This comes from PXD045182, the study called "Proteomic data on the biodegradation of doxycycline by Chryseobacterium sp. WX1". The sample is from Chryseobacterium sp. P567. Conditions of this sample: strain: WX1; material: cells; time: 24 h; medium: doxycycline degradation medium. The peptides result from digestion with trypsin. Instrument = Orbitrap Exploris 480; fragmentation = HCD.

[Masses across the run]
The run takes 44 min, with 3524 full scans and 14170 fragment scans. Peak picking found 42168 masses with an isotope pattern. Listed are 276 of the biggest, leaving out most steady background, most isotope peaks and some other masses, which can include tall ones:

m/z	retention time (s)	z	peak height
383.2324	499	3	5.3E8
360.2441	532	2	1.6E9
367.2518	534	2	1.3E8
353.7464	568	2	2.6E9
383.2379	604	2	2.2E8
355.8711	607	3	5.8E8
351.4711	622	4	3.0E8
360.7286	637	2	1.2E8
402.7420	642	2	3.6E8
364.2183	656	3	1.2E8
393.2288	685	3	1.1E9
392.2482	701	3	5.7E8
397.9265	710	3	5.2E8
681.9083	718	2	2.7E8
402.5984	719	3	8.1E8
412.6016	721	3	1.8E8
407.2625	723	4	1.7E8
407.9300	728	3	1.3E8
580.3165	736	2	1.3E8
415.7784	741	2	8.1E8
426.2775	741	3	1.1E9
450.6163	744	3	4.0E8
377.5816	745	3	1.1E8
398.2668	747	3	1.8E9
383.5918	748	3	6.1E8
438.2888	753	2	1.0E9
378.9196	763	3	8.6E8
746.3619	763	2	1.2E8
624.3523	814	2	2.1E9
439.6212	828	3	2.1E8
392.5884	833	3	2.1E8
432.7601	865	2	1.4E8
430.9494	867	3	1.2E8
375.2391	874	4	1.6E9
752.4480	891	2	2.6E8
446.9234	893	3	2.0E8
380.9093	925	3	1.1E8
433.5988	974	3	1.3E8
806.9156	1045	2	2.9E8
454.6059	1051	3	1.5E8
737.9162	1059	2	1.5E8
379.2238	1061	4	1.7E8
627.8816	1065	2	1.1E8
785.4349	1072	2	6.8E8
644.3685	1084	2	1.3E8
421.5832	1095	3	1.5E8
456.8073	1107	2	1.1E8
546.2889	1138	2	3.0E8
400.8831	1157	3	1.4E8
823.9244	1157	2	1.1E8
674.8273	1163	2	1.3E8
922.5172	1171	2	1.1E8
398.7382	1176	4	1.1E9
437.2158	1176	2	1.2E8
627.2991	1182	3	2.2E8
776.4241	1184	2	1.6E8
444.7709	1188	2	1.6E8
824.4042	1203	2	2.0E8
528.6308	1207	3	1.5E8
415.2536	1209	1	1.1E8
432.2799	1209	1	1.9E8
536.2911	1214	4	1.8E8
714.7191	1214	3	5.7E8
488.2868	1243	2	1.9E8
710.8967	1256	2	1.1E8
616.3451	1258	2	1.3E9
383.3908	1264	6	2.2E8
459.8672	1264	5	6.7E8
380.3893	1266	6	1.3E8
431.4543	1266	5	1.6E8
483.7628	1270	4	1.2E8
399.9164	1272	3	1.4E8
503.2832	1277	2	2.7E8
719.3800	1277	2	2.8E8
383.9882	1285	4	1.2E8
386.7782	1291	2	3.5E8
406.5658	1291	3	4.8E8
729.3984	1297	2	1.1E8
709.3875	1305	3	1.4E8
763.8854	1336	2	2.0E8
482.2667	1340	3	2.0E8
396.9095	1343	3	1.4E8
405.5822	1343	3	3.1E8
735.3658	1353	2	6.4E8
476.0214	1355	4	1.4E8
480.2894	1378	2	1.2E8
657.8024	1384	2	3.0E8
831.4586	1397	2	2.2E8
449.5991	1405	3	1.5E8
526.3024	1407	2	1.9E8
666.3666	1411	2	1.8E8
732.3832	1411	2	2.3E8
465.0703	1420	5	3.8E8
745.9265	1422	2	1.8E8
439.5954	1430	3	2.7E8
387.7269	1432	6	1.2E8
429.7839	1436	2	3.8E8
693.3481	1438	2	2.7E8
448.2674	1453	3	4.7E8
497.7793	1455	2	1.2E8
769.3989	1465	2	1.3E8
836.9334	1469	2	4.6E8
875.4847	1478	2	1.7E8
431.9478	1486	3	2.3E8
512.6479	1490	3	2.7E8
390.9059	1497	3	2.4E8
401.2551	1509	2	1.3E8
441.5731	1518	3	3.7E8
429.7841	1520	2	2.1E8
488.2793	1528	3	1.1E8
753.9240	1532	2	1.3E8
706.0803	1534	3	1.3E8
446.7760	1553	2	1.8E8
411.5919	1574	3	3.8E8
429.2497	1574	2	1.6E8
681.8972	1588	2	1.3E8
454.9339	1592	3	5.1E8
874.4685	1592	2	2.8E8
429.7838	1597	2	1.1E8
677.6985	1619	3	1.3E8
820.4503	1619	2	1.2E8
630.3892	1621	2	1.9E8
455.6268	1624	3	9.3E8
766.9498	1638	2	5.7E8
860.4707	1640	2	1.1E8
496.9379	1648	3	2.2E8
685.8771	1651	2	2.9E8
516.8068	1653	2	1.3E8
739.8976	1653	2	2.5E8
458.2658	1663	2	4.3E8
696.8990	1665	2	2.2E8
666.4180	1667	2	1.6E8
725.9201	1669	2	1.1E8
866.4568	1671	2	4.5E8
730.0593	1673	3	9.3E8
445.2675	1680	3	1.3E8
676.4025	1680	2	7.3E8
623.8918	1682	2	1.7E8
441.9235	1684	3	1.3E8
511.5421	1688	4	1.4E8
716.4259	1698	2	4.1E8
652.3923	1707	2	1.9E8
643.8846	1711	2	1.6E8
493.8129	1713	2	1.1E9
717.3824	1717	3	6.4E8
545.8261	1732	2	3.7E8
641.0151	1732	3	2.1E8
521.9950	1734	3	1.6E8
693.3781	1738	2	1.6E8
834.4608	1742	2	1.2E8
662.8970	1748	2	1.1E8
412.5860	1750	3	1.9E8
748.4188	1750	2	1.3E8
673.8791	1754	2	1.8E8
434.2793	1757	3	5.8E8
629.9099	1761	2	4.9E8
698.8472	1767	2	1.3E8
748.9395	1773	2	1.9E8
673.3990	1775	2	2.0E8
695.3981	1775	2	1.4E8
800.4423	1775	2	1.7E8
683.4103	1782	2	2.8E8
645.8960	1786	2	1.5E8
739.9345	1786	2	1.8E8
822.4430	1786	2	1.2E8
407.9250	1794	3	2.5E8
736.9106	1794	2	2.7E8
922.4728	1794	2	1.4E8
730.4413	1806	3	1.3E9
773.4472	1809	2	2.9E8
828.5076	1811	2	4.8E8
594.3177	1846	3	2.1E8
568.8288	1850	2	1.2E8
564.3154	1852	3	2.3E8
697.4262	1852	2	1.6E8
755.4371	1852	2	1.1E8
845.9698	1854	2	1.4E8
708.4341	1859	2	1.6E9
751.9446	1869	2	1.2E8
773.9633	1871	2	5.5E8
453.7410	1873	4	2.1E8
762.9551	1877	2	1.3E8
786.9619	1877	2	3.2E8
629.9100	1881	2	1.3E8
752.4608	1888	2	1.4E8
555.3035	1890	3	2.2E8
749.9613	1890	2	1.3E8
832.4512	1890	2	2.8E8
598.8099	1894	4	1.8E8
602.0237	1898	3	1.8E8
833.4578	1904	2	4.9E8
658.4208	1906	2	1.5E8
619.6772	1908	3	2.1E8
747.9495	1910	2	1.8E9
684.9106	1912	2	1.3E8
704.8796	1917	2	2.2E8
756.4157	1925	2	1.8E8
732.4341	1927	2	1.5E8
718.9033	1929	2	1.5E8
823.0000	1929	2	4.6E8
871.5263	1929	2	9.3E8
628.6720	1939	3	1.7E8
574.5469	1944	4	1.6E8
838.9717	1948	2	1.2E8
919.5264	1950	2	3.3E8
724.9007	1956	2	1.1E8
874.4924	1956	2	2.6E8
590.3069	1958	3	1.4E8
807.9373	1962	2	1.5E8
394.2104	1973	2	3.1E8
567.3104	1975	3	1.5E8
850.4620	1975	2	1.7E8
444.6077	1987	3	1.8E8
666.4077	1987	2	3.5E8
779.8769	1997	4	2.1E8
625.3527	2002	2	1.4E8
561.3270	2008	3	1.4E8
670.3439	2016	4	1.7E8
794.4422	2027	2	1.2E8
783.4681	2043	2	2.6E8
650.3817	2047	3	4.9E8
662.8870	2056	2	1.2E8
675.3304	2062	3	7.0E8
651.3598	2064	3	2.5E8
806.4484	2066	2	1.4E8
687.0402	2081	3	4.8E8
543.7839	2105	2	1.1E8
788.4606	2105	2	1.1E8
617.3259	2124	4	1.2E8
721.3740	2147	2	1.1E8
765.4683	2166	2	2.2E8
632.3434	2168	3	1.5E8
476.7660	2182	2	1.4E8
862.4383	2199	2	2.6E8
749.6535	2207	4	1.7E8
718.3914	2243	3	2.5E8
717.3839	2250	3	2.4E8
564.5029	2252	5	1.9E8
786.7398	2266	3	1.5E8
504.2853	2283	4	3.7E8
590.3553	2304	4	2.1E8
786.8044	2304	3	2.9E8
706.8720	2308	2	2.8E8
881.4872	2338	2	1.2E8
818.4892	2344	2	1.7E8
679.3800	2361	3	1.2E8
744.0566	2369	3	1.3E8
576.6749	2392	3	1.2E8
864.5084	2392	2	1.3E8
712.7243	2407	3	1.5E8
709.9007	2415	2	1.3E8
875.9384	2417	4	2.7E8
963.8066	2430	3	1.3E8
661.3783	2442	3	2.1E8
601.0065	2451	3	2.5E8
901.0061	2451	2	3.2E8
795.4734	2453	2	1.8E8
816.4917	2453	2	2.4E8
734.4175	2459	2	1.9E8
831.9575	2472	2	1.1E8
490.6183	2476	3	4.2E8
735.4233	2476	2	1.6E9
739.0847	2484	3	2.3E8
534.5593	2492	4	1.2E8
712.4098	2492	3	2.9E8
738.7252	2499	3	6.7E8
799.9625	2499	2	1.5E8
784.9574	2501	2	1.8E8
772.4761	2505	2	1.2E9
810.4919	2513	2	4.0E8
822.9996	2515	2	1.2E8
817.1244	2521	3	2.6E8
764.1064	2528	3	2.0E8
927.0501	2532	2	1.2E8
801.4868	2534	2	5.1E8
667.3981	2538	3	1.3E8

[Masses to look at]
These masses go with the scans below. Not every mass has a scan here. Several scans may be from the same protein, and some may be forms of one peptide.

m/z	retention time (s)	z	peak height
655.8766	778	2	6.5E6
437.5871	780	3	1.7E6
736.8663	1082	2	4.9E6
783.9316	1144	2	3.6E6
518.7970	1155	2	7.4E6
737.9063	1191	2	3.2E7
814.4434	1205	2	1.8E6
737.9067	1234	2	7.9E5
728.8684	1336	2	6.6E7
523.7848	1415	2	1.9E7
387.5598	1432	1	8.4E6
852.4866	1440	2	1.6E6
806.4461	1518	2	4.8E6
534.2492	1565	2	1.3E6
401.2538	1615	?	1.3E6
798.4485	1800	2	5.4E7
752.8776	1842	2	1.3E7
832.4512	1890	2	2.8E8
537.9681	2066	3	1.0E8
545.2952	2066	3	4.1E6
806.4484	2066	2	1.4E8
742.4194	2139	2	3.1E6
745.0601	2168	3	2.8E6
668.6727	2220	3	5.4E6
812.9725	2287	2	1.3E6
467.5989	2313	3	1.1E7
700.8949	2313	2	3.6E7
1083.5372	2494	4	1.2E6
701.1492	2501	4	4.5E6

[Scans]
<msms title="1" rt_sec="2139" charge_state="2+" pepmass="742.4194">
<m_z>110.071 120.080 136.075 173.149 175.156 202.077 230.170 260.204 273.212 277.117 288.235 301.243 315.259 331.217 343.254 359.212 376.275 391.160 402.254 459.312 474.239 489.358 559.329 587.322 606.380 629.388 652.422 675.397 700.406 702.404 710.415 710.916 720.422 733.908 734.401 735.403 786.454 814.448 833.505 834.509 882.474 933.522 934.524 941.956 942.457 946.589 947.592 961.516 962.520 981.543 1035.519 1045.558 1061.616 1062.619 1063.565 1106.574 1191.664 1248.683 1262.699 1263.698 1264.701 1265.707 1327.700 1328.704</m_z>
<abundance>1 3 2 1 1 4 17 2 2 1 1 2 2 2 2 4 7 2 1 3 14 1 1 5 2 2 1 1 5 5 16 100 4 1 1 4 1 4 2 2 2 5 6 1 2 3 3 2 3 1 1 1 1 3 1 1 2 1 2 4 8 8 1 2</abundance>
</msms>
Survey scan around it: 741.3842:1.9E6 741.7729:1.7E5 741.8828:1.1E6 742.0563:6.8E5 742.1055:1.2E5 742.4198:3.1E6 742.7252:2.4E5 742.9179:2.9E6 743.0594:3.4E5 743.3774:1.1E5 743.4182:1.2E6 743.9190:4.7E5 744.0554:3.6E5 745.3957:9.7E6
Possible peptides:
1. [+229.1629]-EDLLNFM[+15.9949]K[+229.1629] - 85%
2. none of these - 15%
Source protein: ribonucleoside-diphosphate reductase (EG352_10485, A0A5R9PML1, Chryseobacterium indologenes)
Peak identities: imm(F) at 120.080, tag ion at 230.170, a1+ at 331.217, b1+ at 359.212, y1+ at 376.275, y2-CH4SO+ at 459.312, b2+ at 474.239, a3+ at 559.329, b3+ at 587.322, y3-CH4SO+ at 606.380, b4+ at 700.406, precursor-CH4SO++ at 710.415, y4-CH4SO+ at 720.422, a5+ at 786.454, b5+ at 814.448, y5-CH4SO+ at 833.505, y5-CH4SO+ M+1 at 834.509, a6+ at 933.522, y6-CH4SO+ at 946.589, y6-CH4SO+ M+1 at 947.592, b6+ at 961.516, y7-CH4SO+ at 1061.616

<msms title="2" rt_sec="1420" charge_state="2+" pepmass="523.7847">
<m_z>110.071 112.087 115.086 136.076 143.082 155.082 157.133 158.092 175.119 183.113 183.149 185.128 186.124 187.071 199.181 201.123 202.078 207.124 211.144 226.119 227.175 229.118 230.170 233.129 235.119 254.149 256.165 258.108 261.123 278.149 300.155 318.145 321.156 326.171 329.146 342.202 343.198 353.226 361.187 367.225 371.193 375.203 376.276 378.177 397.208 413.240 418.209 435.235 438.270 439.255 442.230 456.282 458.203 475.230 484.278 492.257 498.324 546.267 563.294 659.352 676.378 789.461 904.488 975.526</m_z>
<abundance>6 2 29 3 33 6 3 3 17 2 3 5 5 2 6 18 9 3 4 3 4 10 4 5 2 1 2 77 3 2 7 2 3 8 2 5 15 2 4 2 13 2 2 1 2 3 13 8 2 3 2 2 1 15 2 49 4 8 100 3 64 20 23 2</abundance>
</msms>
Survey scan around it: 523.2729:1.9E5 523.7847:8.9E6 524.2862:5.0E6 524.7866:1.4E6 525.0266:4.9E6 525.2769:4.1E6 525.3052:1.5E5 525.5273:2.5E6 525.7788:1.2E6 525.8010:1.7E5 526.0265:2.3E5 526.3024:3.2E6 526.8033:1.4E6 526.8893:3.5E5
Possible peptides:
1. AADLLAGPYR - 99%
Source protein: L-glutamate gamma-semialdehyde dehydrogenase (pruA, A0A1Z3W2Z1, Chryseobacterium indologenes)
Peak identities: imm(R-NH3) at 112.087, a2+ at 115.086, imm(Y) at 136.076, b2+ at 143.082, GP internal at 155.082, LA-CO internal at 157.133, y1-NH3+ at 158.092, y1+ at 175.119, LA internal at 185.128, AD internal at 187.071, LL-CO internal at 199.181, DL-CO internal at 201.123, AGP internal at 226.119, LL internal at 227.175, DL internal at 229.118, PY-CO internal at 233.129, b3+ at 258.108, PY internal at 261.123, ADL internal at 300.155, GPY internal at 318.145, y2-NH3+ at 321.156, DLL internal at 342.202, a4+ at 343.198, b4+ at 371.193, ADLL internal at 413.240, y3-NH3+ at 418.209, y3+ at 435.235, a5+ at 456.282, y4-NH3+ at 475.230, b5+ at 484.278, y4+ at 492.257, y5-NH3+ at 546.267, y5+ at 563.294, y6-NH3+ at 659.352, y6+ at 676.378, y7+ at 789.461, y8+ at 904.488, y9+ at 975.526

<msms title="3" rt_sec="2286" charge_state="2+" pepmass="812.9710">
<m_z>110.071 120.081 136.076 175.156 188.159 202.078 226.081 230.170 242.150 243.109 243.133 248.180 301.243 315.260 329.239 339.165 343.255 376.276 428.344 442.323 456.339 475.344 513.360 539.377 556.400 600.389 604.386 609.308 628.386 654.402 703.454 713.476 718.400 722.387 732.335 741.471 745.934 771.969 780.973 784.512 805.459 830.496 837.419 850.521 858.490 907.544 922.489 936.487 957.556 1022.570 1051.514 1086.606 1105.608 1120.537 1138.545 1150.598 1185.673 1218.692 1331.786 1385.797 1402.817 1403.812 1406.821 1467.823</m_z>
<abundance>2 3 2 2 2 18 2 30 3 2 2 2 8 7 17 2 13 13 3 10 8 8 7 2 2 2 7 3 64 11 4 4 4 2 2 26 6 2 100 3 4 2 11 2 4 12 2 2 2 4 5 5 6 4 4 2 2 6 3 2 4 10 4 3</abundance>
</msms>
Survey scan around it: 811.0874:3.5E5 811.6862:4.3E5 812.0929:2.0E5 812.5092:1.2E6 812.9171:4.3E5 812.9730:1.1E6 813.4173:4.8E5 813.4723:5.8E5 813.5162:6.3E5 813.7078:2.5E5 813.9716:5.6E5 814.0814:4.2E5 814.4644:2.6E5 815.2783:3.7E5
Possible peptides:
1. [+229.1629]-LLM[+15.9949]DGFVEVK[+229.1629] - 99%
Source protein: NifU family protein (EU348_05985, A0A411DK67, Chryseobacterium indologenes)
Peak identities: imm(F) at 120.081, tag ion at 230.170, a1+ at 315.260, b1+ at 343.255, y1+ at 376.276, a2+ at 428.344, b2+ at 456.339, y2+ at 475.344, b3-CH4SO+ at 539.377, y3+ at 604.386, b4-CH4SO+ at 654.402, y4+ at 703.454, b4+ at 718.400, precursor-CH4SO++ at 780.973, y5+ at 850.521, b6-CH4SO+ at 858.490, y6+ at 907.544, b6+ at 922.489, b7-CH4SO+ at 957.556, y7+ at 1022.570, b8-CH4SO+ at 1086.606, y8-CH4SO+ at 1105.608, b8+ at 1150.598, b9-CH4SO+ at 1185.673, y9-CH4SO+ at 1218.692

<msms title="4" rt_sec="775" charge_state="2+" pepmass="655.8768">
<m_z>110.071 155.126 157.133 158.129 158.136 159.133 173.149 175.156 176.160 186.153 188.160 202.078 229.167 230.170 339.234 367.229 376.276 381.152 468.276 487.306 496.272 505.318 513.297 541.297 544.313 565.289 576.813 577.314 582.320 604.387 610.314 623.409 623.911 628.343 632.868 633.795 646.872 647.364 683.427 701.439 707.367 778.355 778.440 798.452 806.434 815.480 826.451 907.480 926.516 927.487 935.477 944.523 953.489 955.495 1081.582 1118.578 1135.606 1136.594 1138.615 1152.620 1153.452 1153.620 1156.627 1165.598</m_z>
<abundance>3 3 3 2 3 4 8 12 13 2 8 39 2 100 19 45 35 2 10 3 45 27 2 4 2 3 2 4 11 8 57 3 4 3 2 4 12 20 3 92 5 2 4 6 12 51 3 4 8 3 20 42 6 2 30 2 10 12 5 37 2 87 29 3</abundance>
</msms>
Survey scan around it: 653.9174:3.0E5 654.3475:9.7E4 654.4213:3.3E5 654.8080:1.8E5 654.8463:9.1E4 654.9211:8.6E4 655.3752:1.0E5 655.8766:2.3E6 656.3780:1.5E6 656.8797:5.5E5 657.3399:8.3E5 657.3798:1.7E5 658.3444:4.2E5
Possible peptides:
1. [+229.1629]-HENPVEK[+229.1629] - 95%
Source protein: NifU family protein (EU348_05985, A0A411DK67, Chryseobacterium indologenes)
Peak identities: imm(H) at 110.071, tag ion at 230.170, a1+ at 339.234, b1+ at 367.229, y1+ at 376.276, a2+ at 468.276, y2-H2O+ at 487.306, b2+ at 496.272, y2+ at 505.318, a3+ at 582.320, y3+ at 604.387, b3+ at 610.314, precursor-H2O++ at 646.872, precursor-NH3++ at 647.364, y4-H2O+ at 683.427, y4+ at 701.439, b4+ at 707.367, a5+ at 778.440, y5-NH3+ at 798.452, b5+ at 806.434, y5+ at 815.480, a6+ at 907.480, y6-H2O+ at 926.516, b6+ at 935.477, y6+ at 944.523

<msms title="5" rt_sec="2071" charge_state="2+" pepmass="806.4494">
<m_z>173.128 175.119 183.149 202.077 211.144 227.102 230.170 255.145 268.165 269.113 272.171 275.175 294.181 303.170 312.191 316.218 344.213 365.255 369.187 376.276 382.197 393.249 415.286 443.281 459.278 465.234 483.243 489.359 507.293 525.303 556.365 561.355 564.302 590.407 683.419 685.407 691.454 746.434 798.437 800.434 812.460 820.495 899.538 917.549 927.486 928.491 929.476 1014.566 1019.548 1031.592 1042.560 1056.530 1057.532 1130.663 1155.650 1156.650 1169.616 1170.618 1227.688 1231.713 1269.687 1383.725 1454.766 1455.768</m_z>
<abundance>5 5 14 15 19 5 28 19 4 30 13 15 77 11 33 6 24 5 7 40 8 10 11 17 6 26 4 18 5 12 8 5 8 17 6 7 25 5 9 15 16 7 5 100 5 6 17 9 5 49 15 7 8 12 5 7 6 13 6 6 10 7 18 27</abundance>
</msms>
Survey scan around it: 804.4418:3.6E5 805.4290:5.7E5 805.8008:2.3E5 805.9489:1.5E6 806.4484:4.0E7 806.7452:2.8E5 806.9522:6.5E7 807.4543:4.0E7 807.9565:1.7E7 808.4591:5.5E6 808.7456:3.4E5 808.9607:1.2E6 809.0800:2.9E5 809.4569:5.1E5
Possible peptides:
1. [+229.1629]-NVIEDELLANPR - 99%
Source protein: NifU family protein (EU348_05985, A0A411DK67, Chryseobacterium indologenes)
Peak identities: y1+ at 175.119, tag ion at 230.170, y2-NH3+ at 255.145, y2+ at 272.171, a1+ at 316.218, b1+ at 344.213, y3-NH3+ at 369.187, a2+ at 415.286, b2+ at 443.281, b3+ at 556.365, y6+ at 683.419, b4+ at 685.407, b5+ at 800.434, y7+ at 812.460, y8+ at 927.486, b6+ at 929.476, a7+ at 1014.566, b7+ at 1042.560, y9+ at 1056.530, y9+ M+1 at 1057.532, b8+ at 1155.650, b8+ M+1 at 1156.650, y10+ at 1169.616

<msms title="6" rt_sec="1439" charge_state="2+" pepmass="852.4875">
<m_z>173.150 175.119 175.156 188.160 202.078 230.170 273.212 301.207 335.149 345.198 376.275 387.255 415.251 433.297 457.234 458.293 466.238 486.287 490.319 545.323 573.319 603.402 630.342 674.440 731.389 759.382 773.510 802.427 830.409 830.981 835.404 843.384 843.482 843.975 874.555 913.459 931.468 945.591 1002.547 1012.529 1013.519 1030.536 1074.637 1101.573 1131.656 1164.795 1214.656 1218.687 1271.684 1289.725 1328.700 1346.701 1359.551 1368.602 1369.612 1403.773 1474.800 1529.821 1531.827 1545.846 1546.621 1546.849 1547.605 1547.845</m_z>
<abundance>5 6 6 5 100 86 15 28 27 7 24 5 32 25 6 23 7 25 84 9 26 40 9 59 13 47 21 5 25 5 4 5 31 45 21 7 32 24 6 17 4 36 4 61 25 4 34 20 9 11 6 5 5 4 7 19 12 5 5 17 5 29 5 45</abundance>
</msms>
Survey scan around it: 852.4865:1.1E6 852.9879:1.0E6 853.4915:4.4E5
Possible peptides:
1. [+229.1629]-ANASGEATVAIGGK[+229.1629] - 99%
Source protein: L-glutamate gamma-semialdehyde dehydrogenase (pruA, A0A1Z3W2Z1, Chryseobacterium indologenes)
Peak identities: tag ion at 230.170, a1+ at 273.212, b1+ at 301.207, y1+ at 376.275, a2+ at 387.255, b2+ at 415.251, y2+ at 433.297, a3+ at 458.293, b3+ at 486.287, y3+ at 490.319, a4+ at 545.323, b4+ at 573.319, y4+ at 603.402, b5+ at 630.342, y5+ at 674.440, a6+ at 731.389, b6+ at 759.382, y6+ at 773.510, precursor-H2O++ at 843.482, precursor-NH3++ at 843.975, y7+ at 874.555, b8-H2O+ at 913.459, b8+ at 931.468, y8+ at 945.591, a9+ at 1002.547, b9-H2O+ at 1012.529, b9-NH3+ at 1013.519, b9+ at 1030.536, y9+ at 1074.637, b10+ at 1101.573, y10+ at 1131.656, b11+ at 1214.656, y11+ at 1218.687, b12+ at 1271.684, y12+ at 1289.725, b13+ at 1328.700, y13+ at 1403.773

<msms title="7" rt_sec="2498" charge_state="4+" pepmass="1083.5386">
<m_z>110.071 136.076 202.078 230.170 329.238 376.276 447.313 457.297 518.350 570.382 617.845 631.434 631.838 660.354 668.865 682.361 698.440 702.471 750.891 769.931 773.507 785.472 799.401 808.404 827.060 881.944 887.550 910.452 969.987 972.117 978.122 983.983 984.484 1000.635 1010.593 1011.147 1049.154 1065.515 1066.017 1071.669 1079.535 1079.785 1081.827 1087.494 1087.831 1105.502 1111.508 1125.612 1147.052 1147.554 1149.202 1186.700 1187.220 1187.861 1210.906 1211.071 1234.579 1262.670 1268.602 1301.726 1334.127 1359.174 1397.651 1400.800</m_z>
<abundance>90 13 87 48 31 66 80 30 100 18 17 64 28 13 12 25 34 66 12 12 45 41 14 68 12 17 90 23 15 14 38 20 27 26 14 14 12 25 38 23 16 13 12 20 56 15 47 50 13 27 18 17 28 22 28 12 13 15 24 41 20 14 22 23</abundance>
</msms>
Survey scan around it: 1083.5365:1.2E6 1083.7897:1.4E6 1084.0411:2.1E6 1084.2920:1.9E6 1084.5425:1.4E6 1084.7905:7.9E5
Possible peptides: no confident match

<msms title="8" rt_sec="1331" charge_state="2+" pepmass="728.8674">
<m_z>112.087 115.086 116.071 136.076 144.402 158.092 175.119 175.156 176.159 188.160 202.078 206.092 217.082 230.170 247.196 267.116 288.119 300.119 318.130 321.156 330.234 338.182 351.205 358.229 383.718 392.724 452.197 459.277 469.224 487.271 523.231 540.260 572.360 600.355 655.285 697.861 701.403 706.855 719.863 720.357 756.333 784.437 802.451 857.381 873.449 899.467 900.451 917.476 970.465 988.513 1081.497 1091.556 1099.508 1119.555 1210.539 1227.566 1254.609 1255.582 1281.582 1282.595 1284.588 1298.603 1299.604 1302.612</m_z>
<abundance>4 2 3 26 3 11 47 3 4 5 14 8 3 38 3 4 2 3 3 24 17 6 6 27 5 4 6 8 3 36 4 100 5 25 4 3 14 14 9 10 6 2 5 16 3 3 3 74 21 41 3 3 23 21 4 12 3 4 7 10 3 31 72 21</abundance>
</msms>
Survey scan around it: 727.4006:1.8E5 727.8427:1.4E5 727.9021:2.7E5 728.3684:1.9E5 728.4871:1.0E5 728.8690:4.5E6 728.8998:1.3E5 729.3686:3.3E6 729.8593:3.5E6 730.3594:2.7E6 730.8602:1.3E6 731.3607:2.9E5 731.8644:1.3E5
Possible peptides:
1. [+229.1629]-QEITTDAMYR - 99%
Source protein: Lipopolysaccharide export system ATP-binding protein LptB (lptB, A0A411DJI5, Chryseobacterium indologenes)
Peak identities: imm(R-NH3) at 112.087, imm(Y) at 136.076, y1-NH3+ at 158.092, y1+ at 175.119, TD internal at 217.082, tag ion at 230.170, TDA internal at 288.119, TTD-H2O internal at 300.119, TTD internal at 318.130, y2-NH3+ at 321.156, a1+ at 330.234, y2+ at 338.182, b1+ at 358.229, y3-NH3+ at 452.197, a2+ at 459.277, y3+ at 469.224, b2+ at 487.271, y4-NH3+ at 523.231, y4+ at 540.260, a3+ at 572.360, b3+ at 600.355, y5+ at 655.285, b4+ at 701.403, precursor-H2O++ at 719.863, precursor-NH3++ at 720.357, y6+ at 756.333, b5-H2O+ at 784.437, b5+ at 802.451, y7+ at 857.381, b6-H2O+ at 899.467, b6-NH3+ at 900.451, b6+ at 917.476, y8+ at 970.465, b7+ at 988.513, y9-H2O+ at 1081.497, a8+ at 1091.556, y9+ at 1099.508, b8+ at 1119.555

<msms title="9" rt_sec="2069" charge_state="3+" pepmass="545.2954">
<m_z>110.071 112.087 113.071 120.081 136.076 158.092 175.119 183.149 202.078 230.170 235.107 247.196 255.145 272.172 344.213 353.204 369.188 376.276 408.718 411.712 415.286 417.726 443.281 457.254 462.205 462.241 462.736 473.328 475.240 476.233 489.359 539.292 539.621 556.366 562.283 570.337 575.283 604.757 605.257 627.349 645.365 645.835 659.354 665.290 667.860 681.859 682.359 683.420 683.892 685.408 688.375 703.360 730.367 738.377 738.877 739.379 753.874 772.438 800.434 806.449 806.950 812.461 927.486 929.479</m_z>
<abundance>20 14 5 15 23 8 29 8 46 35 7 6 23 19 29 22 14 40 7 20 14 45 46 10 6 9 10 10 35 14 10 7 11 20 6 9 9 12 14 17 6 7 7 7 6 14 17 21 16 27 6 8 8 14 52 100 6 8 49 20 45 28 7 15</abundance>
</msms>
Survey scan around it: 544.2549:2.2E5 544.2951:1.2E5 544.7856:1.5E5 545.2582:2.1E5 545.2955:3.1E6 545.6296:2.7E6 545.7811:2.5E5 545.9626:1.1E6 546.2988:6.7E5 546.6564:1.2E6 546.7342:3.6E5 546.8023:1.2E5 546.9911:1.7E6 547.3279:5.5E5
Possible peptides: no confident match

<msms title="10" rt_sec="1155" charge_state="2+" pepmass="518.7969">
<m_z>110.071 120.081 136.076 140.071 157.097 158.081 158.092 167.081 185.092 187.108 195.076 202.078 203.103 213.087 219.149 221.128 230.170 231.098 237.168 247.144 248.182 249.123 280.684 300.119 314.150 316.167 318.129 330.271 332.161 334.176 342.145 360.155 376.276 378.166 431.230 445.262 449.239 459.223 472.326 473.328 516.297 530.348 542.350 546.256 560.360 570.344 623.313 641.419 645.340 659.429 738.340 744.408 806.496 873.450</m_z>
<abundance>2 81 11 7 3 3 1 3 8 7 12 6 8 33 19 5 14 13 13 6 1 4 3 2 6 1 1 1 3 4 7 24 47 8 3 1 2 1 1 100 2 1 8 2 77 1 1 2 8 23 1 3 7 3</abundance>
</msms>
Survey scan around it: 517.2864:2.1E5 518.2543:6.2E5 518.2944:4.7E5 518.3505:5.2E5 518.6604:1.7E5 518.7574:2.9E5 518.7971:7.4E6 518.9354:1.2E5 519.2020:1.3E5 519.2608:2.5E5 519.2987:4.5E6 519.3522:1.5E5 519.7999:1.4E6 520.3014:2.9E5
Possible peptides:
1. ETFVSPK[+229.1629] - 99%
Source protein: L-glutamate gamma-semialdehyde dehydrogenase (pruA, A0A1Z3W2Z1, Chryseobacterium indologenes)
Peak identities: imm(F) at 120.081, SP-CO internal at 157.097, SP-H2O internal at 167.081, SP internal at 185.092, VS internal at 187.108, a2+ at 203.103, b2-H2O+ at 213.087, FV-CO internal at 219.149, TF-CO internal at 221.128, tag ion at 230.170, b2+ at 231.098, FV internal at 247.144, TF internal at 249.123, FVS-H2O internal at 316.167, FVS internal at 334.176, b3-H2O+ at 360.155, y1+ at 376.276, b3+ at 378.166, FVSP internal at 431.230, b4-H2O+ at 459.223, y2+ at 473.328, y3-H2O+ at 542.350, b5-H2O+ at 546.256, y3+ at 560.360, y4-H2O+ at 641.419, y4+ at 659.429, y5+ at 806.496

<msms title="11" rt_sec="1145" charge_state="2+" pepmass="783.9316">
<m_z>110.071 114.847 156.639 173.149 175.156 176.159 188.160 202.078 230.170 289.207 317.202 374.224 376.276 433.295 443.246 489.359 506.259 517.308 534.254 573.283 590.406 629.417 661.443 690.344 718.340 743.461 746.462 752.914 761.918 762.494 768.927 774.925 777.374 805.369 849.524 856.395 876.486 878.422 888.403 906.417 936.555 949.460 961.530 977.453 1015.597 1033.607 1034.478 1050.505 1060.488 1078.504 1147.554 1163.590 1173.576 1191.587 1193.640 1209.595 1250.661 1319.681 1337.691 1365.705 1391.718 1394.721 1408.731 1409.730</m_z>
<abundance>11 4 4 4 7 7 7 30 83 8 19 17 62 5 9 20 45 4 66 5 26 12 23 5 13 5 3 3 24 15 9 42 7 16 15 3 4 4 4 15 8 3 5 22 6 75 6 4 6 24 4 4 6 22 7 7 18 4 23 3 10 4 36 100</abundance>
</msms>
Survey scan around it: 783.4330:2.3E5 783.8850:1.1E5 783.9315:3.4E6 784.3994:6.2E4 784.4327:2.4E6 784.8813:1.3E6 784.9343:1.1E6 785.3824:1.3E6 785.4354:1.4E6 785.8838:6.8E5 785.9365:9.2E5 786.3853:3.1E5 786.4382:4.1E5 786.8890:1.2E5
Possible peptides:
1. [+229.1629]-SGC[+57.0215]PSSTATLK[+229.1629] - 99%
Source protein: NifU family protein (EU348_05985, A0A411DK67, Chryseobacterium indologenes)
Peak identities: tag ion at 230.170, a1+ at 289.207, b1+ at 317.202, b2+ at 374.224, y1+ at 376.276, y2+ at 489.359, a3+ at 506.259, y8++ at 517.308, b3+ at 534.254, y3+ at 590.406, y4+ at 661.443, a5+ at 690.344, b5+ at 718.340, y5+ at 762.494, precursor-H2O++ at 774.925, a6+ at 777.374, b6+ at 805.369, y6+ at 849.524, a7+ at 878.422, b7-H2O+ at 888.403, b7+ at 906.417, y7+ at 936.555, a8+ at 949.460, b8+ at 977.453, y8-H2O+ at 1015.597, y8+ at 1033.607, a9+ at 1050.505, b9-H2O+ at 1060.488, b9+ at 1078.504, a10+ at 1163.590, b10-H2O+ at 1173.576, b10+ at 1191.587, y9+ at 1193.640, y10+ at 1250.661

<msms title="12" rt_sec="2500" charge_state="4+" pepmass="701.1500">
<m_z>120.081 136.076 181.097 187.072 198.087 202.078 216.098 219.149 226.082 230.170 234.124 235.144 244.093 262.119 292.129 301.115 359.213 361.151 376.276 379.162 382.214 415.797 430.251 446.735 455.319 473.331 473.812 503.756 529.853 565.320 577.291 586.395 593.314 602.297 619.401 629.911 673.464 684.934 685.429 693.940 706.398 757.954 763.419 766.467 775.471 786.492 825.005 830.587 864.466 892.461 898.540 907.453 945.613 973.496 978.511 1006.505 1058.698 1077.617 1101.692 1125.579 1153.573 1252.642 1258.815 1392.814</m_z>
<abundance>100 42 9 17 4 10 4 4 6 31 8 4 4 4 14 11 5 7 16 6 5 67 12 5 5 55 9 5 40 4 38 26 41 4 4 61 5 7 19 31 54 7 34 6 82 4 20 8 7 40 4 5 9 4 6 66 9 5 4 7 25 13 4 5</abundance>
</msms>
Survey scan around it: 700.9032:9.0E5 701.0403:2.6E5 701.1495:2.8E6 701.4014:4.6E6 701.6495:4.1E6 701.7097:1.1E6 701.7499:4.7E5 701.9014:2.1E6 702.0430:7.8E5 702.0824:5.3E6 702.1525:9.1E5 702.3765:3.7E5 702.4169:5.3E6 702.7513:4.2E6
Possible peptides:
1. [+229.1629]-EAYLGENFVYQSILDK[+229.1629]PK[+229.1629] - 99%
Source protein: Lipopolysaccharide export system ATP-binding protein LptB (lptB, A0A411DJI5, Chryseobacterium indologenes)
Peak identities: imm(F) at 120.081, imm(Y) at 136.076, GE internal at 187.072, QS-H2O internal at 198.087, QS internal at 216.098, EN-H2O internal at 226.082, tag ion at 230.170, NF-CO internal at 234.124, EN internal at 244.093, NF internal at 262.119, YQ internal at 292.129, GEN internal at 301.115, b1+ at 359.213, YQS-H2O internal at 361.151, y1+ at 376.276, YQS internal at 379.162, y3++ at 415.797, b2+ at 430.251, y2-H2O+ at 455.319, y2+ at 473.331, y5++ at 529.853, a3+ at 565.320, y6++ at 586.395, b3+ at 593.314, y7++ at 629.911, y8-H2O++ at 684.934, y8-NH3++ at 685.429, y8++ at 693.940, b4+ at 706.398, b5+ at 763.419, y9-H2O++ at 766.467, y9++ at 775.471, y10++ at 825.005, y3+ at 830.587, a6+ at 864.466, b6+ at 892.461, y11++ at 898.540, y4+ at 945.613, a7+ at 978.511, b7+ at 1006.505, y5+ at 1058.698, a8+ at 1125.579, b8+ at 1153.573, b9+ at 1252.642, y7+ at 1258.815

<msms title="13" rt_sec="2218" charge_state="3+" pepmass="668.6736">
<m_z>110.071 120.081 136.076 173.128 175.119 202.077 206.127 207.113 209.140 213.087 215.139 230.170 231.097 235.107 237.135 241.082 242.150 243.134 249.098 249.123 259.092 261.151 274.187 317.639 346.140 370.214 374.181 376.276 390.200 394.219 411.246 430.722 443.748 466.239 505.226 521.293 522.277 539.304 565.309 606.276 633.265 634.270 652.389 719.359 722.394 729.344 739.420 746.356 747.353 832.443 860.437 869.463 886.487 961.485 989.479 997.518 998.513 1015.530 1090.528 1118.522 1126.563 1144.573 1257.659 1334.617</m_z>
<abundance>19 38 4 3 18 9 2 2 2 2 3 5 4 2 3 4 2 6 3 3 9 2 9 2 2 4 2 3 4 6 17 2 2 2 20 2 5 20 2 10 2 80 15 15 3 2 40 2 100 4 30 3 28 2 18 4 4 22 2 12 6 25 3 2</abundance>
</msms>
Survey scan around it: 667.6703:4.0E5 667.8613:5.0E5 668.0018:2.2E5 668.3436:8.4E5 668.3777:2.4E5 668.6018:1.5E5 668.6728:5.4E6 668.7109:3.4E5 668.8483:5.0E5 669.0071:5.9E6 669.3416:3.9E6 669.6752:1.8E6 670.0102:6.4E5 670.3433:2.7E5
Possible peptides:
1. [+229.1629]-C[+57.0215]DELIEEFSLQHVR - 99%
Source protein: Lipopolysaccharide export system ATP-binding protein LptB (lptB, A0A411DJI5, Chryseobacterium indologenes)
Peak identities: imm(H) at 110.071, imm(F) at 120.081, y1+ at 175.119, y3++ at 206.127, FS-CO internal at 207.113, HV-CO internal at 209.140, EL-CO internal at 215.139, tag ion at 230.170, EE-CO internal at 231.097, FS internal at 235.107, HV internal at 237.135, EE-H2O internal at 241.082, LQ internal at 242.150, EL internal at 243.134, EE internal at 259.092, y2+ at 274.187, y6++ at 370.214, b1+ at 390.200, y3-NH3+ at 394.219, y3+ at 411.246, y7++ at 443.748, SLQH internal at 466.239, b2+ at 505.226, y4-H2O+ at 521.293, y4-NH3+ at 522.277, y4+ at 539.304, a3+ at 606.276, b3+ at 634.270, y5+ at 652.389, a4+ at 719.359, y6-NH3+ at 722.394, b4-H2O+ at 729.344, y6+ at 739.420, b4+ at 747.353, a5+ at 832.443, b5+ at 860.437, y7-NH3+ at 869.463, y7+ at 886.487, a6+ at 961.485, b6+ at 989.479, y8-H2O+ at 997.518, y8-NH3+ at 998.513, y8+ at 1015.530, a7+ at 1090.528, b7+ at 1118.522, y9-H2O+ at 1126.563, y9+ at 1144.573, y10+ at 1257.659, b9-H2O+ at 1334.617

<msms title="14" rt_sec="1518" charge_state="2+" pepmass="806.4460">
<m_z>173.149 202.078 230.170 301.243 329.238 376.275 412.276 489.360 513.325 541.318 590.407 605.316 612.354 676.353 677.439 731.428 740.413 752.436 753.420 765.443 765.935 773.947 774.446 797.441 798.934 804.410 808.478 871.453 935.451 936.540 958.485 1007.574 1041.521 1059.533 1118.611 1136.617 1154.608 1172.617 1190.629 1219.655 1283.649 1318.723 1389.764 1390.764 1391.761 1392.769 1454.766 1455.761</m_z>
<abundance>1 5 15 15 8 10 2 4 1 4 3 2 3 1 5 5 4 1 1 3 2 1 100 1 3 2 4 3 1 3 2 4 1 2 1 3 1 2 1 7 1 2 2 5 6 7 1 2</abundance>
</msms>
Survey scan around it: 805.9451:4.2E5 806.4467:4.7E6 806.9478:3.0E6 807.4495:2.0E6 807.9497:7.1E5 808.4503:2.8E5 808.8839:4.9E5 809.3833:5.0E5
Possible peptides:
1. [+229.1629]-VM[+15.9949]EAQMSTIK[+229.1629] - 99%
Source protein: L-glutamate gamma-semialdehyde dehydrogenase (pruA, A0A1Z3W2Z1, Chryseobacterium indologenes)
Peak identities: tag ion at 230.170, a1+ at 301.243, b1+ at 329.238, y1+ at 376.275, b2-CH4SO+ at 412.276, y2+ at 489.360, b3-CH4SO+ at 541.318, y3+ at 590.407, b3+ at 605.316, b4-CH4SO+ at 612.354, b4+ at 676.353, y4+ at 677.439, b5-CH4SO+ at 740.413, precursor-CH4SO++ at 774.446, precursor-H2O++ at 797.441, b5+ at 804.410, y5+ at 808.478, b6-CH4SO+ at 871.453, b6+ at 935.451, y6+ at 936.540, b7-CH4SO+ at 958.485, y7+ at 1007.574, b8-CH4SO+ at 1059.533, y8-H2O+ at 1118.611, y8+ at 1136.617, b9-CH4SO+ at 1172.617, y9-CH4SO+ at 1219.655, y9+ at 1283.649

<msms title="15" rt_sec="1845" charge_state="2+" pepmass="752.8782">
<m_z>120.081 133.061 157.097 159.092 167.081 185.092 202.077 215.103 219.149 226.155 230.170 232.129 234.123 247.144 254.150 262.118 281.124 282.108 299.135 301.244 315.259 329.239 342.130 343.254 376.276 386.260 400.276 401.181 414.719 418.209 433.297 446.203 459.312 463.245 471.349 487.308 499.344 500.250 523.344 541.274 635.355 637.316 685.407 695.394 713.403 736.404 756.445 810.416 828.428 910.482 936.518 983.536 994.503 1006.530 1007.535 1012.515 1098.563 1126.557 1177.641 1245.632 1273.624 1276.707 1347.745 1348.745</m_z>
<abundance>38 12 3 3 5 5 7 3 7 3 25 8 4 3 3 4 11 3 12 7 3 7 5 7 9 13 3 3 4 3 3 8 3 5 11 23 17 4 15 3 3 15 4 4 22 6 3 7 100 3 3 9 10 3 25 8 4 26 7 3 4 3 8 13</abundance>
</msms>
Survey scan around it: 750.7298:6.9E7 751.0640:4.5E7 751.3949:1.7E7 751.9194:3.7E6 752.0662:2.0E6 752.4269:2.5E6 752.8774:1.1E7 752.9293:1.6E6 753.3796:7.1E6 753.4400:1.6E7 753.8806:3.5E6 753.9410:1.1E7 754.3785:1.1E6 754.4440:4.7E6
Possible peptides:
1. [+229.1629]-IGSPEDPSNFVN - 99%
Source protein: L-glutamate gamma-semialdehyde dehydrogenase (pruA, A0A1Z3W2Z1, Chryseobacterium indologenes)
Peak identities: imm(F) at 120.081, y1+ at 133.061, SP-CO internal at 157.097, SP-H2O internal at 167.081, SP internal at 185.092, y2-NH3+ at 215.103, FV-CO internal at 219.149, tag ion at 230.170, y2+ at 232.129, NF-CO internal at 234.123, FV internal at 247.144, NF internal at 262.118, PSN-H2O internal at 281.124, PSN internal at 299.135, a1+ at 315.259, PED internal at 342.130, b1+ at 343.254, b2+ at 400.276, PSNF internal at 446.203, a3+ at 459.312, b3+ at 487.308, a5+ at 685.407, b5-H2O+ at 695.394, b5+ at 713.403, b6-H2O+ at 810.416, b6+ at 828.428, b8-H2O+ at 994.503, b8+ at 1012.515, a9+ at 1098.563, b9+ at 1126.557, a10+ at 1245.632, b10+ at 1273.624

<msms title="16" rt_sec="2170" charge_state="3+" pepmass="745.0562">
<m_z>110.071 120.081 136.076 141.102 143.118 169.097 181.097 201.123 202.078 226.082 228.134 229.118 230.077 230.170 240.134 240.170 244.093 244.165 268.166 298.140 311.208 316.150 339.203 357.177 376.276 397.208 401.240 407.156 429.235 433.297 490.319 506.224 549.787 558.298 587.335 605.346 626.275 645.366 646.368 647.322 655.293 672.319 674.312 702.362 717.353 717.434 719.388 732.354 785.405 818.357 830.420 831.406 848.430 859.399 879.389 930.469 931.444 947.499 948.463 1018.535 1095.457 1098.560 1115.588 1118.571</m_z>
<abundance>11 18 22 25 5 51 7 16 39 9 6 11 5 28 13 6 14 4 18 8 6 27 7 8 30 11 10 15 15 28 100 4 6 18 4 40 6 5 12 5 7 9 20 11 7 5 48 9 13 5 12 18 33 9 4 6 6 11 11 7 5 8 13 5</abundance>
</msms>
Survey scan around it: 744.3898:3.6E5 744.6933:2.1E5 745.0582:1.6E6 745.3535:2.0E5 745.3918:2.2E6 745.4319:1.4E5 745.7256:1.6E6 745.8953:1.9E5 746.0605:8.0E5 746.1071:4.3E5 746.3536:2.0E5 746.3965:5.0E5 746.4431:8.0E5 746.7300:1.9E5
Possible peptides:
1. ISDILNEYVAPAVENDGGK[+229.1629] - 99%
Source protein: NifU family protein (EU348_05985, A0A411DK67, Chryseobacterium indologenes)
Peak identities: imm(Y) at 136.076, AP-CO internal at 141.102, AP internal at 169.097, b2+ at 201.123, NE-H2O internal at 226.082, LN internal at 228.134, DI internal at 229.118, ND internal at 230.077, tag ion at 230.170, APA internal at 240.134, NE internal at 244.093, VAP internal at 268.166, b3-H2O+ at 298.140, b3+ at 316.150, VAPA internal at 339.203, LNE internal at 357.177, y1+ at 376.276, PAVE internal at 397.208, a4+ at 401.240, NEY internal at 407.156, b4+ at 429.235, y2+ at 433.297, y3+ at 490.319, NEYV internal at 506.224, y9-NH3++ at 549.787, y9++ at 558.298, y4-H2O+ at 587.335, y4+ at 605.346, PAVEND internal at 626.275, y5-NH3+ at 702.362, y5+ at 719.388, b7+ at 785.405, y6-H2O+ at 830.420, y6-NH3+ at 831.406, y6+ at 848.430, b8-NH3+ at 931.444, y7+ at 947.499, b8+ at 948.463, y8+ at 1018.535, y9-NH3+ at 1098.560, y9+ at 1115.588, b10+ at 1118.571

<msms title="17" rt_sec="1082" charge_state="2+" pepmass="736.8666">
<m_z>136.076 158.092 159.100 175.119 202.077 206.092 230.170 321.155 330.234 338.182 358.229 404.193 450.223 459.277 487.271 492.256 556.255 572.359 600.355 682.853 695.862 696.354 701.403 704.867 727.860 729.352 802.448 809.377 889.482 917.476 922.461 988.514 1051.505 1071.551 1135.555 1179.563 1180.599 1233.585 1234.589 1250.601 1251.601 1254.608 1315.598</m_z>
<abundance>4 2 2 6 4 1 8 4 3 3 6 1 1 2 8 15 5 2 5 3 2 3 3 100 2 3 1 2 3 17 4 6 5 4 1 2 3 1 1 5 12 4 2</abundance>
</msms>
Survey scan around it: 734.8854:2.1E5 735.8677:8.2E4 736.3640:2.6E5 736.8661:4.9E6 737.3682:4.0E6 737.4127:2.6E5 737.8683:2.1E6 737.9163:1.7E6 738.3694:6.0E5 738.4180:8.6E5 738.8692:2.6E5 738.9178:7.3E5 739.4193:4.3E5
Compared with scan 8, this peptide measures about 16.00 Da heavier. The peaks in common include scan 8's b2+, b3+, b4+, b5+, b6+, b7+, y1+ and y2+. Moved by the same mass: that scan's b8+ to 1135.555, y4+ to 556.255.
Possible peptides:
1. [+229.1629]-QEITTDAM[+15.9949]YR - 99%
Source protein: Lipopolysaccharide export system ATP-binding protein LptB (lptB, A0A411DJI5, Chryseobacterium indologenes)
Peak identities: imm(Y) at 136.076, y1-NH3+ at 158.092, y1+ at 175.119, tag ion at 230.170, y2-NH3+ at 321.155, a1+ at 330.234, y2+ at 338.182, b1+ at 358.229, a2+ at 459.277, b2+ at 487.271, y4-CH4SO+ at 492.256, y4+ at 556.255, a3+ at 572.359, b3+ at 600.355, b4+ at 701.403, precursor-CH4SO++ at 704.867, precursor-H2O++ at 727.860, b5+ at 802.448, y7-CH4SO+ at 809.377, a6+ at 889.482, b6+ at 917.476, y8-CH4SO+ at 922.461, b7+ at 988.514, y9-CH4SO+ at 1051.505, b8-CH4SO+ at 1071.551, b8+ at 1135.555

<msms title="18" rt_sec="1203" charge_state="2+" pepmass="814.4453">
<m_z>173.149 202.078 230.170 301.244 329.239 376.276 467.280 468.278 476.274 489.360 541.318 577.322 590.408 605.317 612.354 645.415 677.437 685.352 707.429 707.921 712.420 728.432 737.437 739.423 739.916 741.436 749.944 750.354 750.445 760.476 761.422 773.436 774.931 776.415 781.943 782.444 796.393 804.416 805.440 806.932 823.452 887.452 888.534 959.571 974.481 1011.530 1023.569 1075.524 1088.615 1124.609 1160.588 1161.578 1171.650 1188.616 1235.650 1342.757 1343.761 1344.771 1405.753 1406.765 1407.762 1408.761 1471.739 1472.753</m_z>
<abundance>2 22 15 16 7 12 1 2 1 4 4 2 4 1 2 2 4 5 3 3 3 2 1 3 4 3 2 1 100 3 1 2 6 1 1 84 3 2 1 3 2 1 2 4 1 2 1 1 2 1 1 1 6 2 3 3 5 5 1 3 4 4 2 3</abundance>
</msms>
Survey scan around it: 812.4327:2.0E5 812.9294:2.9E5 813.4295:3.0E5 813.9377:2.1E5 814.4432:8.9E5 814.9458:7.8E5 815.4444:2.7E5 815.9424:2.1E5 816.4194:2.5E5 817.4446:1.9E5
Against scan 14, the neutral mass is about 16.00 Da heavier. Shared peaks include scan 14's b1+, b3+, b5+, y1+, y2+, y3+ and y4+. Moved by the same mass: that scan's y7+ to 1023.569.
Possible peptides:
1. [+229.1629]-VM[+15.9949]EAQM[+15.9949]STIK[+229.1629] - 90%
Source protein: L-glutamate gamma-semialdehyde dehydrogenase (pruA, A0A1Z3W2Z1, Chryseobacterium indologenes)
Peak identities: tag ion at 230.170, a1+ at 301.244, b1+ at 329.239, y1+ at 376.276, b2+ at 476.274, y2+ at 489.360, b3-CH4SO+ at 541.318, a3+ at 577.322, y3+ at 590.408, b3+ at 605.317, b4-CH4SO+ at 612.354, y4+ at 677.437, y5-CH4SO+ at 760.476, a5+ at 776.415, precursor-CH4SO++ at 782.444, b5+ at 804.416, precursor-H2O++ at 805.440, b6-CH4SO+ at 887.452, y6-CH4SO+ at 888.534, y7-CH4SO+ at 959.571, b7-CH4SO+ at 974.481, y7+ at 1023.569, b8-CH4SO+ at 1075.524, y8-CH4SO+ at 1088.615, b9-CH4SO+ at 1188.616, y9-CH4SO+ at 1235.650

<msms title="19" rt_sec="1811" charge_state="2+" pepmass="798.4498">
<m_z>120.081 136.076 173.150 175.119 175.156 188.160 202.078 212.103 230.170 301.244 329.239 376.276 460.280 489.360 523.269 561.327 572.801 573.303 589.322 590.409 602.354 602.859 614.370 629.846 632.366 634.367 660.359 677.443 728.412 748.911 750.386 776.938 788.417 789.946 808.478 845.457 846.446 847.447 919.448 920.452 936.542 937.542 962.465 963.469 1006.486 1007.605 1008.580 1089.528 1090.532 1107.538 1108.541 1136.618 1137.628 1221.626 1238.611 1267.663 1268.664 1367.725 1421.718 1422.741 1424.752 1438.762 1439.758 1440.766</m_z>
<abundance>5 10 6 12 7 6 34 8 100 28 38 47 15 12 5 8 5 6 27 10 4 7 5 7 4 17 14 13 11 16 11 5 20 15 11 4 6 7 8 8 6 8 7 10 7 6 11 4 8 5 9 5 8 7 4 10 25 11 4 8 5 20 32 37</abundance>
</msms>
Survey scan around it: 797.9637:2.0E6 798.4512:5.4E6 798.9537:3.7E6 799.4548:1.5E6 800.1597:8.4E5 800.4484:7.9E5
Compared with scan 14, this peptide measures about 15.99 Da lighter. Recurring here: scan 14's b1+, y1+, y2+, y3+, y4+, y5+, y6+ and y8+. Moved by the same mass: scan 14's b3+ to 589.322, b4+ to 660.359, b5+ to 788.417, y9+ to 1267.663.
Possible peptides:
1. [+229.1629]-VMEAQMSTIK[+229.1629] - 99%
Source protein: L-glutamate gamma-semialdehyde dehydrogenase (pruA, A0A1Z3W2Z1, Chryseobacterium indologenes)
Peak identities: tag ion at 230.170, a1+ at 301.244, b1+ at 329.239, y1+ at 376.276, b2+ at 460.280, y2+ at 489.360, a3+ at 561.327, b3+ at 589.322, y3+ at 590.409, a4+ at 632.366, b4+ at 660.359, y4+ at 677.443, b5+ at 788.417, y5+ at 808.478, y6+ at 936.542, b7+ at 1006.486, b8-H2O+ at 1089.528, b8+ at 1107.538, y8+ at 1136.618, y9+ at 1267.663

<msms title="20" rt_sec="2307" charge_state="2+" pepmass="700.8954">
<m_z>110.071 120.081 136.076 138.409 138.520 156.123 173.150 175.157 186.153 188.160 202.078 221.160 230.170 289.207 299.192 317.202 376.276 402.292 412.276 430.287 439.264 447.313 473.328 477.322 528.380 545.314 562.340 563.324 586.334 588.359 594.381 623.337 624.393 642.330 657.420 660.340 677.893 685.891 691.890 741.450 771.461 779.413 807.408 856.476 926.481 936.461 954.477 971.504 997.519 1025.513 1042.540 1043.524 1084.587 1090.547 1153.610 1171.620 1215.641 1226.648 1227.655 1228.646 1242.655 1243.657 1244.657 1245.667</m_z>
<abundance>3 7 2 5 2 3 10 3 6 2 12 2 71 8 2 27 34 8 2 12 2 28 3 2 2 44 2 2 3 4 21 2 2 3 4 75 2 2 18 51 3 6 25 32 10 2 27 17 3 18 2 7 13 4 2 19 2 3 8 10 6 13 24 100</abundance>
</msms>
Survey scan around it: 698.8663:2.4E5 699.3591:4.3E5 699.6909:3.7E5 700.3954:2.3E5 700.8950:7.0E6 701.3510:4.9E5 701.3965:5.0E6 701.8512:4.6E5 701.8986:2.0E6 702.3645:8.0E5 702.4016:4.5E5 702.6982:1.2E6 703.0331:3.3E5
Possible peptides:
1. [+229.1629]-SLDDFFAK[+229.1629] - 99%
Source protein: ribonucleoside-diphosphate reductase (EG352_10485, A0A5R9PML1, Chryseobacterium indologenes)
Peak identities: imm(F) at 120.081, tag ion at 230.170, a1+ at 289.207, b1+ at 317.202, y1+ at 376.276, a2+ at 402.292, b2-H2O+ at 412.276, b2+ at 430.287, y2+ at 447.313, b3+ at 545.314, y3+ at 594.381, b4-H2O+ at 642.330, b4+ at 660.340, precursor-H2O++ at 691.890, y4+ at 741.450, a5+ at 779.413, b5+ at 807.408, y5+ at 856.476, a6+ at 926.481, b6-H2O+ at 936.461, b6+ at 954.477, y6+ at 971.504, a7+ at 997.519, b7+ at 1025.513, y7+ at 1084.587

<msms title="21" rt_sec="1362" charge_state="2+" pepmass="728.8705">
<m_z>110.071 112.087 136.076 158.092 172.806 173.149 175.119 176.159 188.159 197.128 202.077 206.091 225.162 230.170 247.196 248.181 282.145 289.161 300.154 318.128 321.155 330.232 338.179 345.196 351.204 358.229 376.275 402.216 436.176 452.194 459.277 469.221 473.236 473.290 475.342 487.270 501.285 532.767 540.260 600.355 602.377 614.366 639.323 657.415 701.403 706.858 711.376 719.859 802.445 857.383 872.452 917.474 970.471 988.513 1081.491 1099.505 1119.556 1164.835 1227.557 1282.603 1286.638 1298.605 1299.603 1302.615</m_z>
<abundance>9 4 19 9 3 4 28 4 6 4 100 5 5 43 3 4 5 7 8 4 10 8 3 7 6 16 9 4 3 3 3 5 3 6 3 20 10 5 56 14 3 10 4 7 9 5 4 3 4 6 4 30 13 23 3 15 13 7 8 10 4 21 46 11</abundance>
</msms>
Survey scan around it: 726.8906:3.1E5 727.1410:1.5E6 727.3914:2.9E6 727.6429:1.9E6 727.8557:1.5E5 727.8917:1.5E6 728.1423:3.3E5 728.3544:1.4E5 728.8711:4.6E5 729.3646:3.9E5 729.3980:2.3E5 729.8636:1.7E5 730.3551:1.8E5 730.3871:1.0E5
Same precursor as scan 8. The peaks in common include that scan's b8+, y1+, y2+, y3+, y4+, y7+, y8+ and y9+.
Possible peptides:
1. [+229.1629]-QEITTDAMYR - 99%
Source protein: Lipopolysaccharide export system ATP-binding protein LptB (lptB, A0A411DJI5, Chryseobacterium indologenes)
Peak identities: imm(R-NH3) at 112.087, imm(Y) at 136.076, y1-NH3+ at 158.092, y1+ at 175.119, tag ion at 230.170, TTD internal at 318.128, y2-NH3+ at 321.155, a1+ at 330.232, y2+ at 338.179, b1+ at 358.229, y3-NH3+ at 452.194, a2+ at 459.277, y3+ at 469.221, b2+ at 487.270, y4+ at 540.260, b3+ at 600.355, b4+ at 701.403, precursor-H2O++ at 719.859, b5+ at 802.445, y7+ at 857.383, b6+ at 917.474, y8+ at 970.471, b7+ at 988.513, y9-H2O+ at 1081.491, y9+ at 1099.505, b8+ at 1119.556, b9+ at 1282.603

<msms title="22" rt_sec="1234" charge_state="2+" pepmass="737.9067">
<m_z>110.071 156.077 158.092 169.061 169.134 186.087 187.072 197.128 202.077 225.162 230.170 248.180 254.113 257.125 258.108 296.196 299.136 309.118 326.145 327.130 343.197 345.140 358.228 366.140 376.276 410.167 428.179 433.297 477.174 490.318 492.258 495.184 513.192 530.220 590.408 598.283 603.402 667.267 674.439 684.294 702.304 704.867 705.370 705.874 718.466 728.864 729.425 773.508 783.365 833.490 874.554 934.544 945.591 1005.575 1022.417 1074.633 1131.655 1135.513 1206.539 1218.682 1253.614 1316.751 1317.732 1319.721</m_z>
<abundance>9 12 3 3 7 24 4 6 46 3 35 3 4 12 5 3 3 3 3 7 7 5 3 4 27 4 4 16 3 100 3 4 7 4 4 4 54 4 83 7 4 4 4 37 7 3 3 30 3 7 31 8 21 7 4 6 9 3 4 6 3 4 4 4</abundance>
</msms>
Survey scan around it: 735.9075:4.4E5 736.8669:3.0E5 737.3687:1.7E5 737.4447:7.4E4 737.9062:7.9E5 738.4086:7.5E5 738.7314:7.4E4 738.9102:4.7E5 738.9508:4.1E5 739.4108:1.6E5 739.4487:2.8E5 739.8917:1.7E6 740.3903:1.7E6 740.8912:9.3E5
Compared with scan 6, this peptide measures about 229.16 Da lighter. Shared peaks include that scan's y4+, y5+, y6+, y7+, y8+, y9+, y10+ and y11+. Shifted by that mass: scan 6's b2+ to 186.087, b3+ to 257.125, b6+ to 530.220, b8+ to 702.304.
Possible peptides:
1. ANASGEATVAIGGK[+229.1629] - 99%
Source protein: L-glutamate gamma-semialdehyde dehydrogenase (pruA, A0A1Z3W2Z1, Chryseobacterium indologenes)
Peak identities: a2+ at 158.092, b2-NH3+ at 169.061, b2+ at 186.087, GE internal at 187.072, tag ion at 230.170, b3+ at 257.125, GEA internal at 258.108, b4-H2O+ at 326.145, b4-NH3+ at 327.130, ATVA internal at 343.197, ASGE internal at 345.140, y1+ at 376.276, y2+ at 433.297, y3+ at 490.318, b6-NH3+ at 513.192, b6+ at 530.220, y4+ at 603.402, y5+ at 674.439, b8-H2O+ at 684.294, b8+ at 702.304, y6+ at 773.508, b9-H2O+ at 783.365, y7+ at 874.554, y8+ at 945.591, y9+ at 1074.633, y10+ at 1131.655, y11+ at 1218.682

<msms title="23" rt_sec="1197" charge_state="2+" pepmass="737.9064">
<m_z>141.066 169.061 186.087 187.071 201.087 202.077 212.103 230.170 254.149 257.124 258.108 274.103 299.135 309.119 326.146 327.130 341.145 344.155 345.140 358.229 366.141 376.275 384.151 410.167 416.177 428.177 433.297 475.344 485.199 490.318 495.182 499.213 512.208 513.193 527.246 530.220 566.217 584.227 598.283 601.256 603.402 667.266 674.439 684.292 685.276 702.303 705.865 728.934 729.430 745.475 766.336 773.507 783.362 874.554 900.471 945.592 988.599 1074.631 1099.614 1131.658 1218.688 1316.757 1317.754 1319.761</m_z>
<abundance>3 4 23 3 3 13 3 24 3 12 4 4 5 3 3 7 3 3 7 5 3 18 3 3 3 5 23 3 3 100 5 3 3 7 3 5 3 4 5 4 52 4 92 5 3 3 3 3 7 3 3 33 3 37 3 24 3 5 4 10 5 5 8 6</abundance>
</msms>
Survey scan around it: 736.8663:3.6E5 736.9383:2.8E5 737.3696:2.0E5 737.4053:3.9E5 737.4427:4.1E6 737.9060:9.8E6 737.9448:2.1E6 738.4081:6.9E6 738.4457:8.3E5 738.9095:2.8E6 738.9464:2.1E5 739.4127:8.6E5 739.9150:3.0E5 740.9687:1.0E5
The same precursor as scan 22. Recurring here: scan 22's y4+, y5+, y6+, y7+, y8+, y9+, y10+ and y11+.
Possible peptides:
1. ANASGEATVAIGGK[+229.1629] - 99%
Source protein: L-glutamate gamma-semialdehyde dehydrogenase (pruA, A0A1Z3W2Z1, Chryseobacterium indologenes)
Peak identities: b2-NH3+ at 169.061, b2+ at 186.087, GE internal at 187.071, EA internal at 201.087, tag ion at 230.170, b3+ at 257.124, GEA internal at 258.108, SGE internal at 274.103, b4-H2O+ at 326.146, b4-NH3+ at 327.130, b4+ at 344.155, ASGE internal at 345.140, y1+ at 376.275, b5-NH3+ at 384.151, y2+ at 433.297, y3+ at 490.318, b6-H2O+ at 512.208, b6-NH3+ at 513.193, b6+ at 530.220, b7-NH3+ at 584.227, b7+ at 601.256, y4+ at 603.402, y5+ at 674.439, b8-H2O+ at 684.292, b8-NH3+ at 685.276, b8+ at 702.303, y6+ at 773.507, b9-H2O+ at 783.362, y7+ at 874.554, y8+ at 945.592, y9+ at 1074.631, y10+ at 1131.658, y11+ at 1218.688

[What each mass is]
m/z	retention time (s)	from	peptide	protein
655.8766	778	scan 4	[+229.1629]-HENPVEK[+229.1629]	NifU family protein (A0A411DK67)
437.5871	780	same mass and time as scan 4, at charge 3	[+229.1629]-HENPVEK[+229.1629]	NifU family protein (A0A411DK67)
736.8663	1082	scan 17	[+229.1629]-QEITTDAM[+15.9949]YR	lptB
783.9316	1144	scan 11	[+229.1629]-SGC[+57.0215]PSSTATLK[+229.1629]	NifU family protein (A0A411DK67)
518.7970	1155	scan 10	ETFVSPK[+229.1629]	pruA
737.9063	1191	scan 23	ANASGEATVAIGGK[+229.1629]	pruA
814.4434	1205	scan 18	[+229.1629]-VM[+15.9949]EAQM[+15.9949]STIK[+229.1629]	pruA
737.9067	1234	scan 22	ANASGEATVAIGGK[+229.1629]	pruA
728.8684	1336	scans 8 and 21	[+229.1629]-QEITTDAMYR	lptB
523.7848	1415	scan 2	AADLLAGPYR	pruA
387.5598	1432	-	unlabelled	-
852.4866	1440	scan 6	[+229.1629]-ANASGEATVAIGGK[+229.1629]	pruA
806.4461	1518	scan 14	[+229.1629]-VM[+15.9949]EAQMSTIK[+229.1629]	pruA
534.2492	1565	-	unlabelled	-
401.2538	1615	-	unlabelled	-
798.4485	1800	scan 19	[+229.1629]-VMEAQMSTIK[+229.1629]	pruA
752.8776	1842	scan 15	[+229.1629]-IGSPEDPSNFVN	pruA
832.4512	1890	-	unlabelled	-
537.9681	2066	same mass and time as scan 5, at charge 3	[+229.1629]-NVIEDELLANPR	NifU family protein (A0A411DK67)
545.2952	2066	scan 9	unlabelled	-
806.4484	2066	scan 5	[+229.1629]-NVIEDELLANPR	NifU family protein (A0A411DK67)
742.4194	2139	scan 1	[+229.1629]-EDLLNFM[+15.9949]K[+229.1629]	ribonucleoside-diphosphate reductase (A0A5R9PML1)
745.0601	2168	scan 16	ISDILNEYVAPAVENDGGK[+229.1629]	NifU family protein (A0A411DK67)
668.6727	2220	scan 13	[+229.1629]-C[+57.0215]DELIEEFSLQHVR	lptB
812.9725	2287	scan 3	[+229.1629]-LLM[+15.9949]DGFVEVK[+229.1629]	NifU family protein (A0A411DK67)
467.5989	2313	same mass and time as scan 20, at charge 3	[+229.1629]-SLDDFFAK[+229.1629]	ribonucleoside-diphosphate reductase (A0A5R9PML1)
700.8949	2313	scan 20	[+229.1629]-SLDDFFAK[+229.1629]	ribonucleoside-diphosphate reductase (A0A5R9PML1)
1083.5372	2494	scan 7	unlabelled	-
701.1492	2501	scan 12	[+229.1629]-EAYLGENFVYQSILDK[+229.1629]PK[+229.1629]	lptB

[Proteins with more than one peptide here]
- Scans 1 and 20: 2 peptides of ribonucleoside-diphosphate reductase (EG352_10485, A0A5R9PML1, Chryseobacterium indologenes). These scans cover residues 255-262 and 299-306 of its 324 residues.
- Scans 2, 6, 10, 14, 15, 18, 19, 22 and 23: 5 peptides of L-glutamate gamma-semialdehyde dehydrogenase (pruA, A0A1Z3W2Z1, Chryseobacterium indologenes). These scans cover residues 110-119, 346-367, 385-398 and 527-533 of its 541 residues.
- Scans 3, 4, 5, 11 and 16: 5 peptides of NifU family protein (EU348_05985, A0A411DK67, Chryseobacterium indologenes). These scans cover residues 80-91, 121-130, 200-206, 219-237 and 259-269 of its 292 residues.
- Scans 8, 12, 13, 17 and 21: 3 peptides of Lipopolysaccharide export system ATP-binding protein LptB (lptB, A0A411DJI5, Chryseobacterium indologenes). These scans cover residues 64-73, 116-129 and 230-247 of its 353 residues.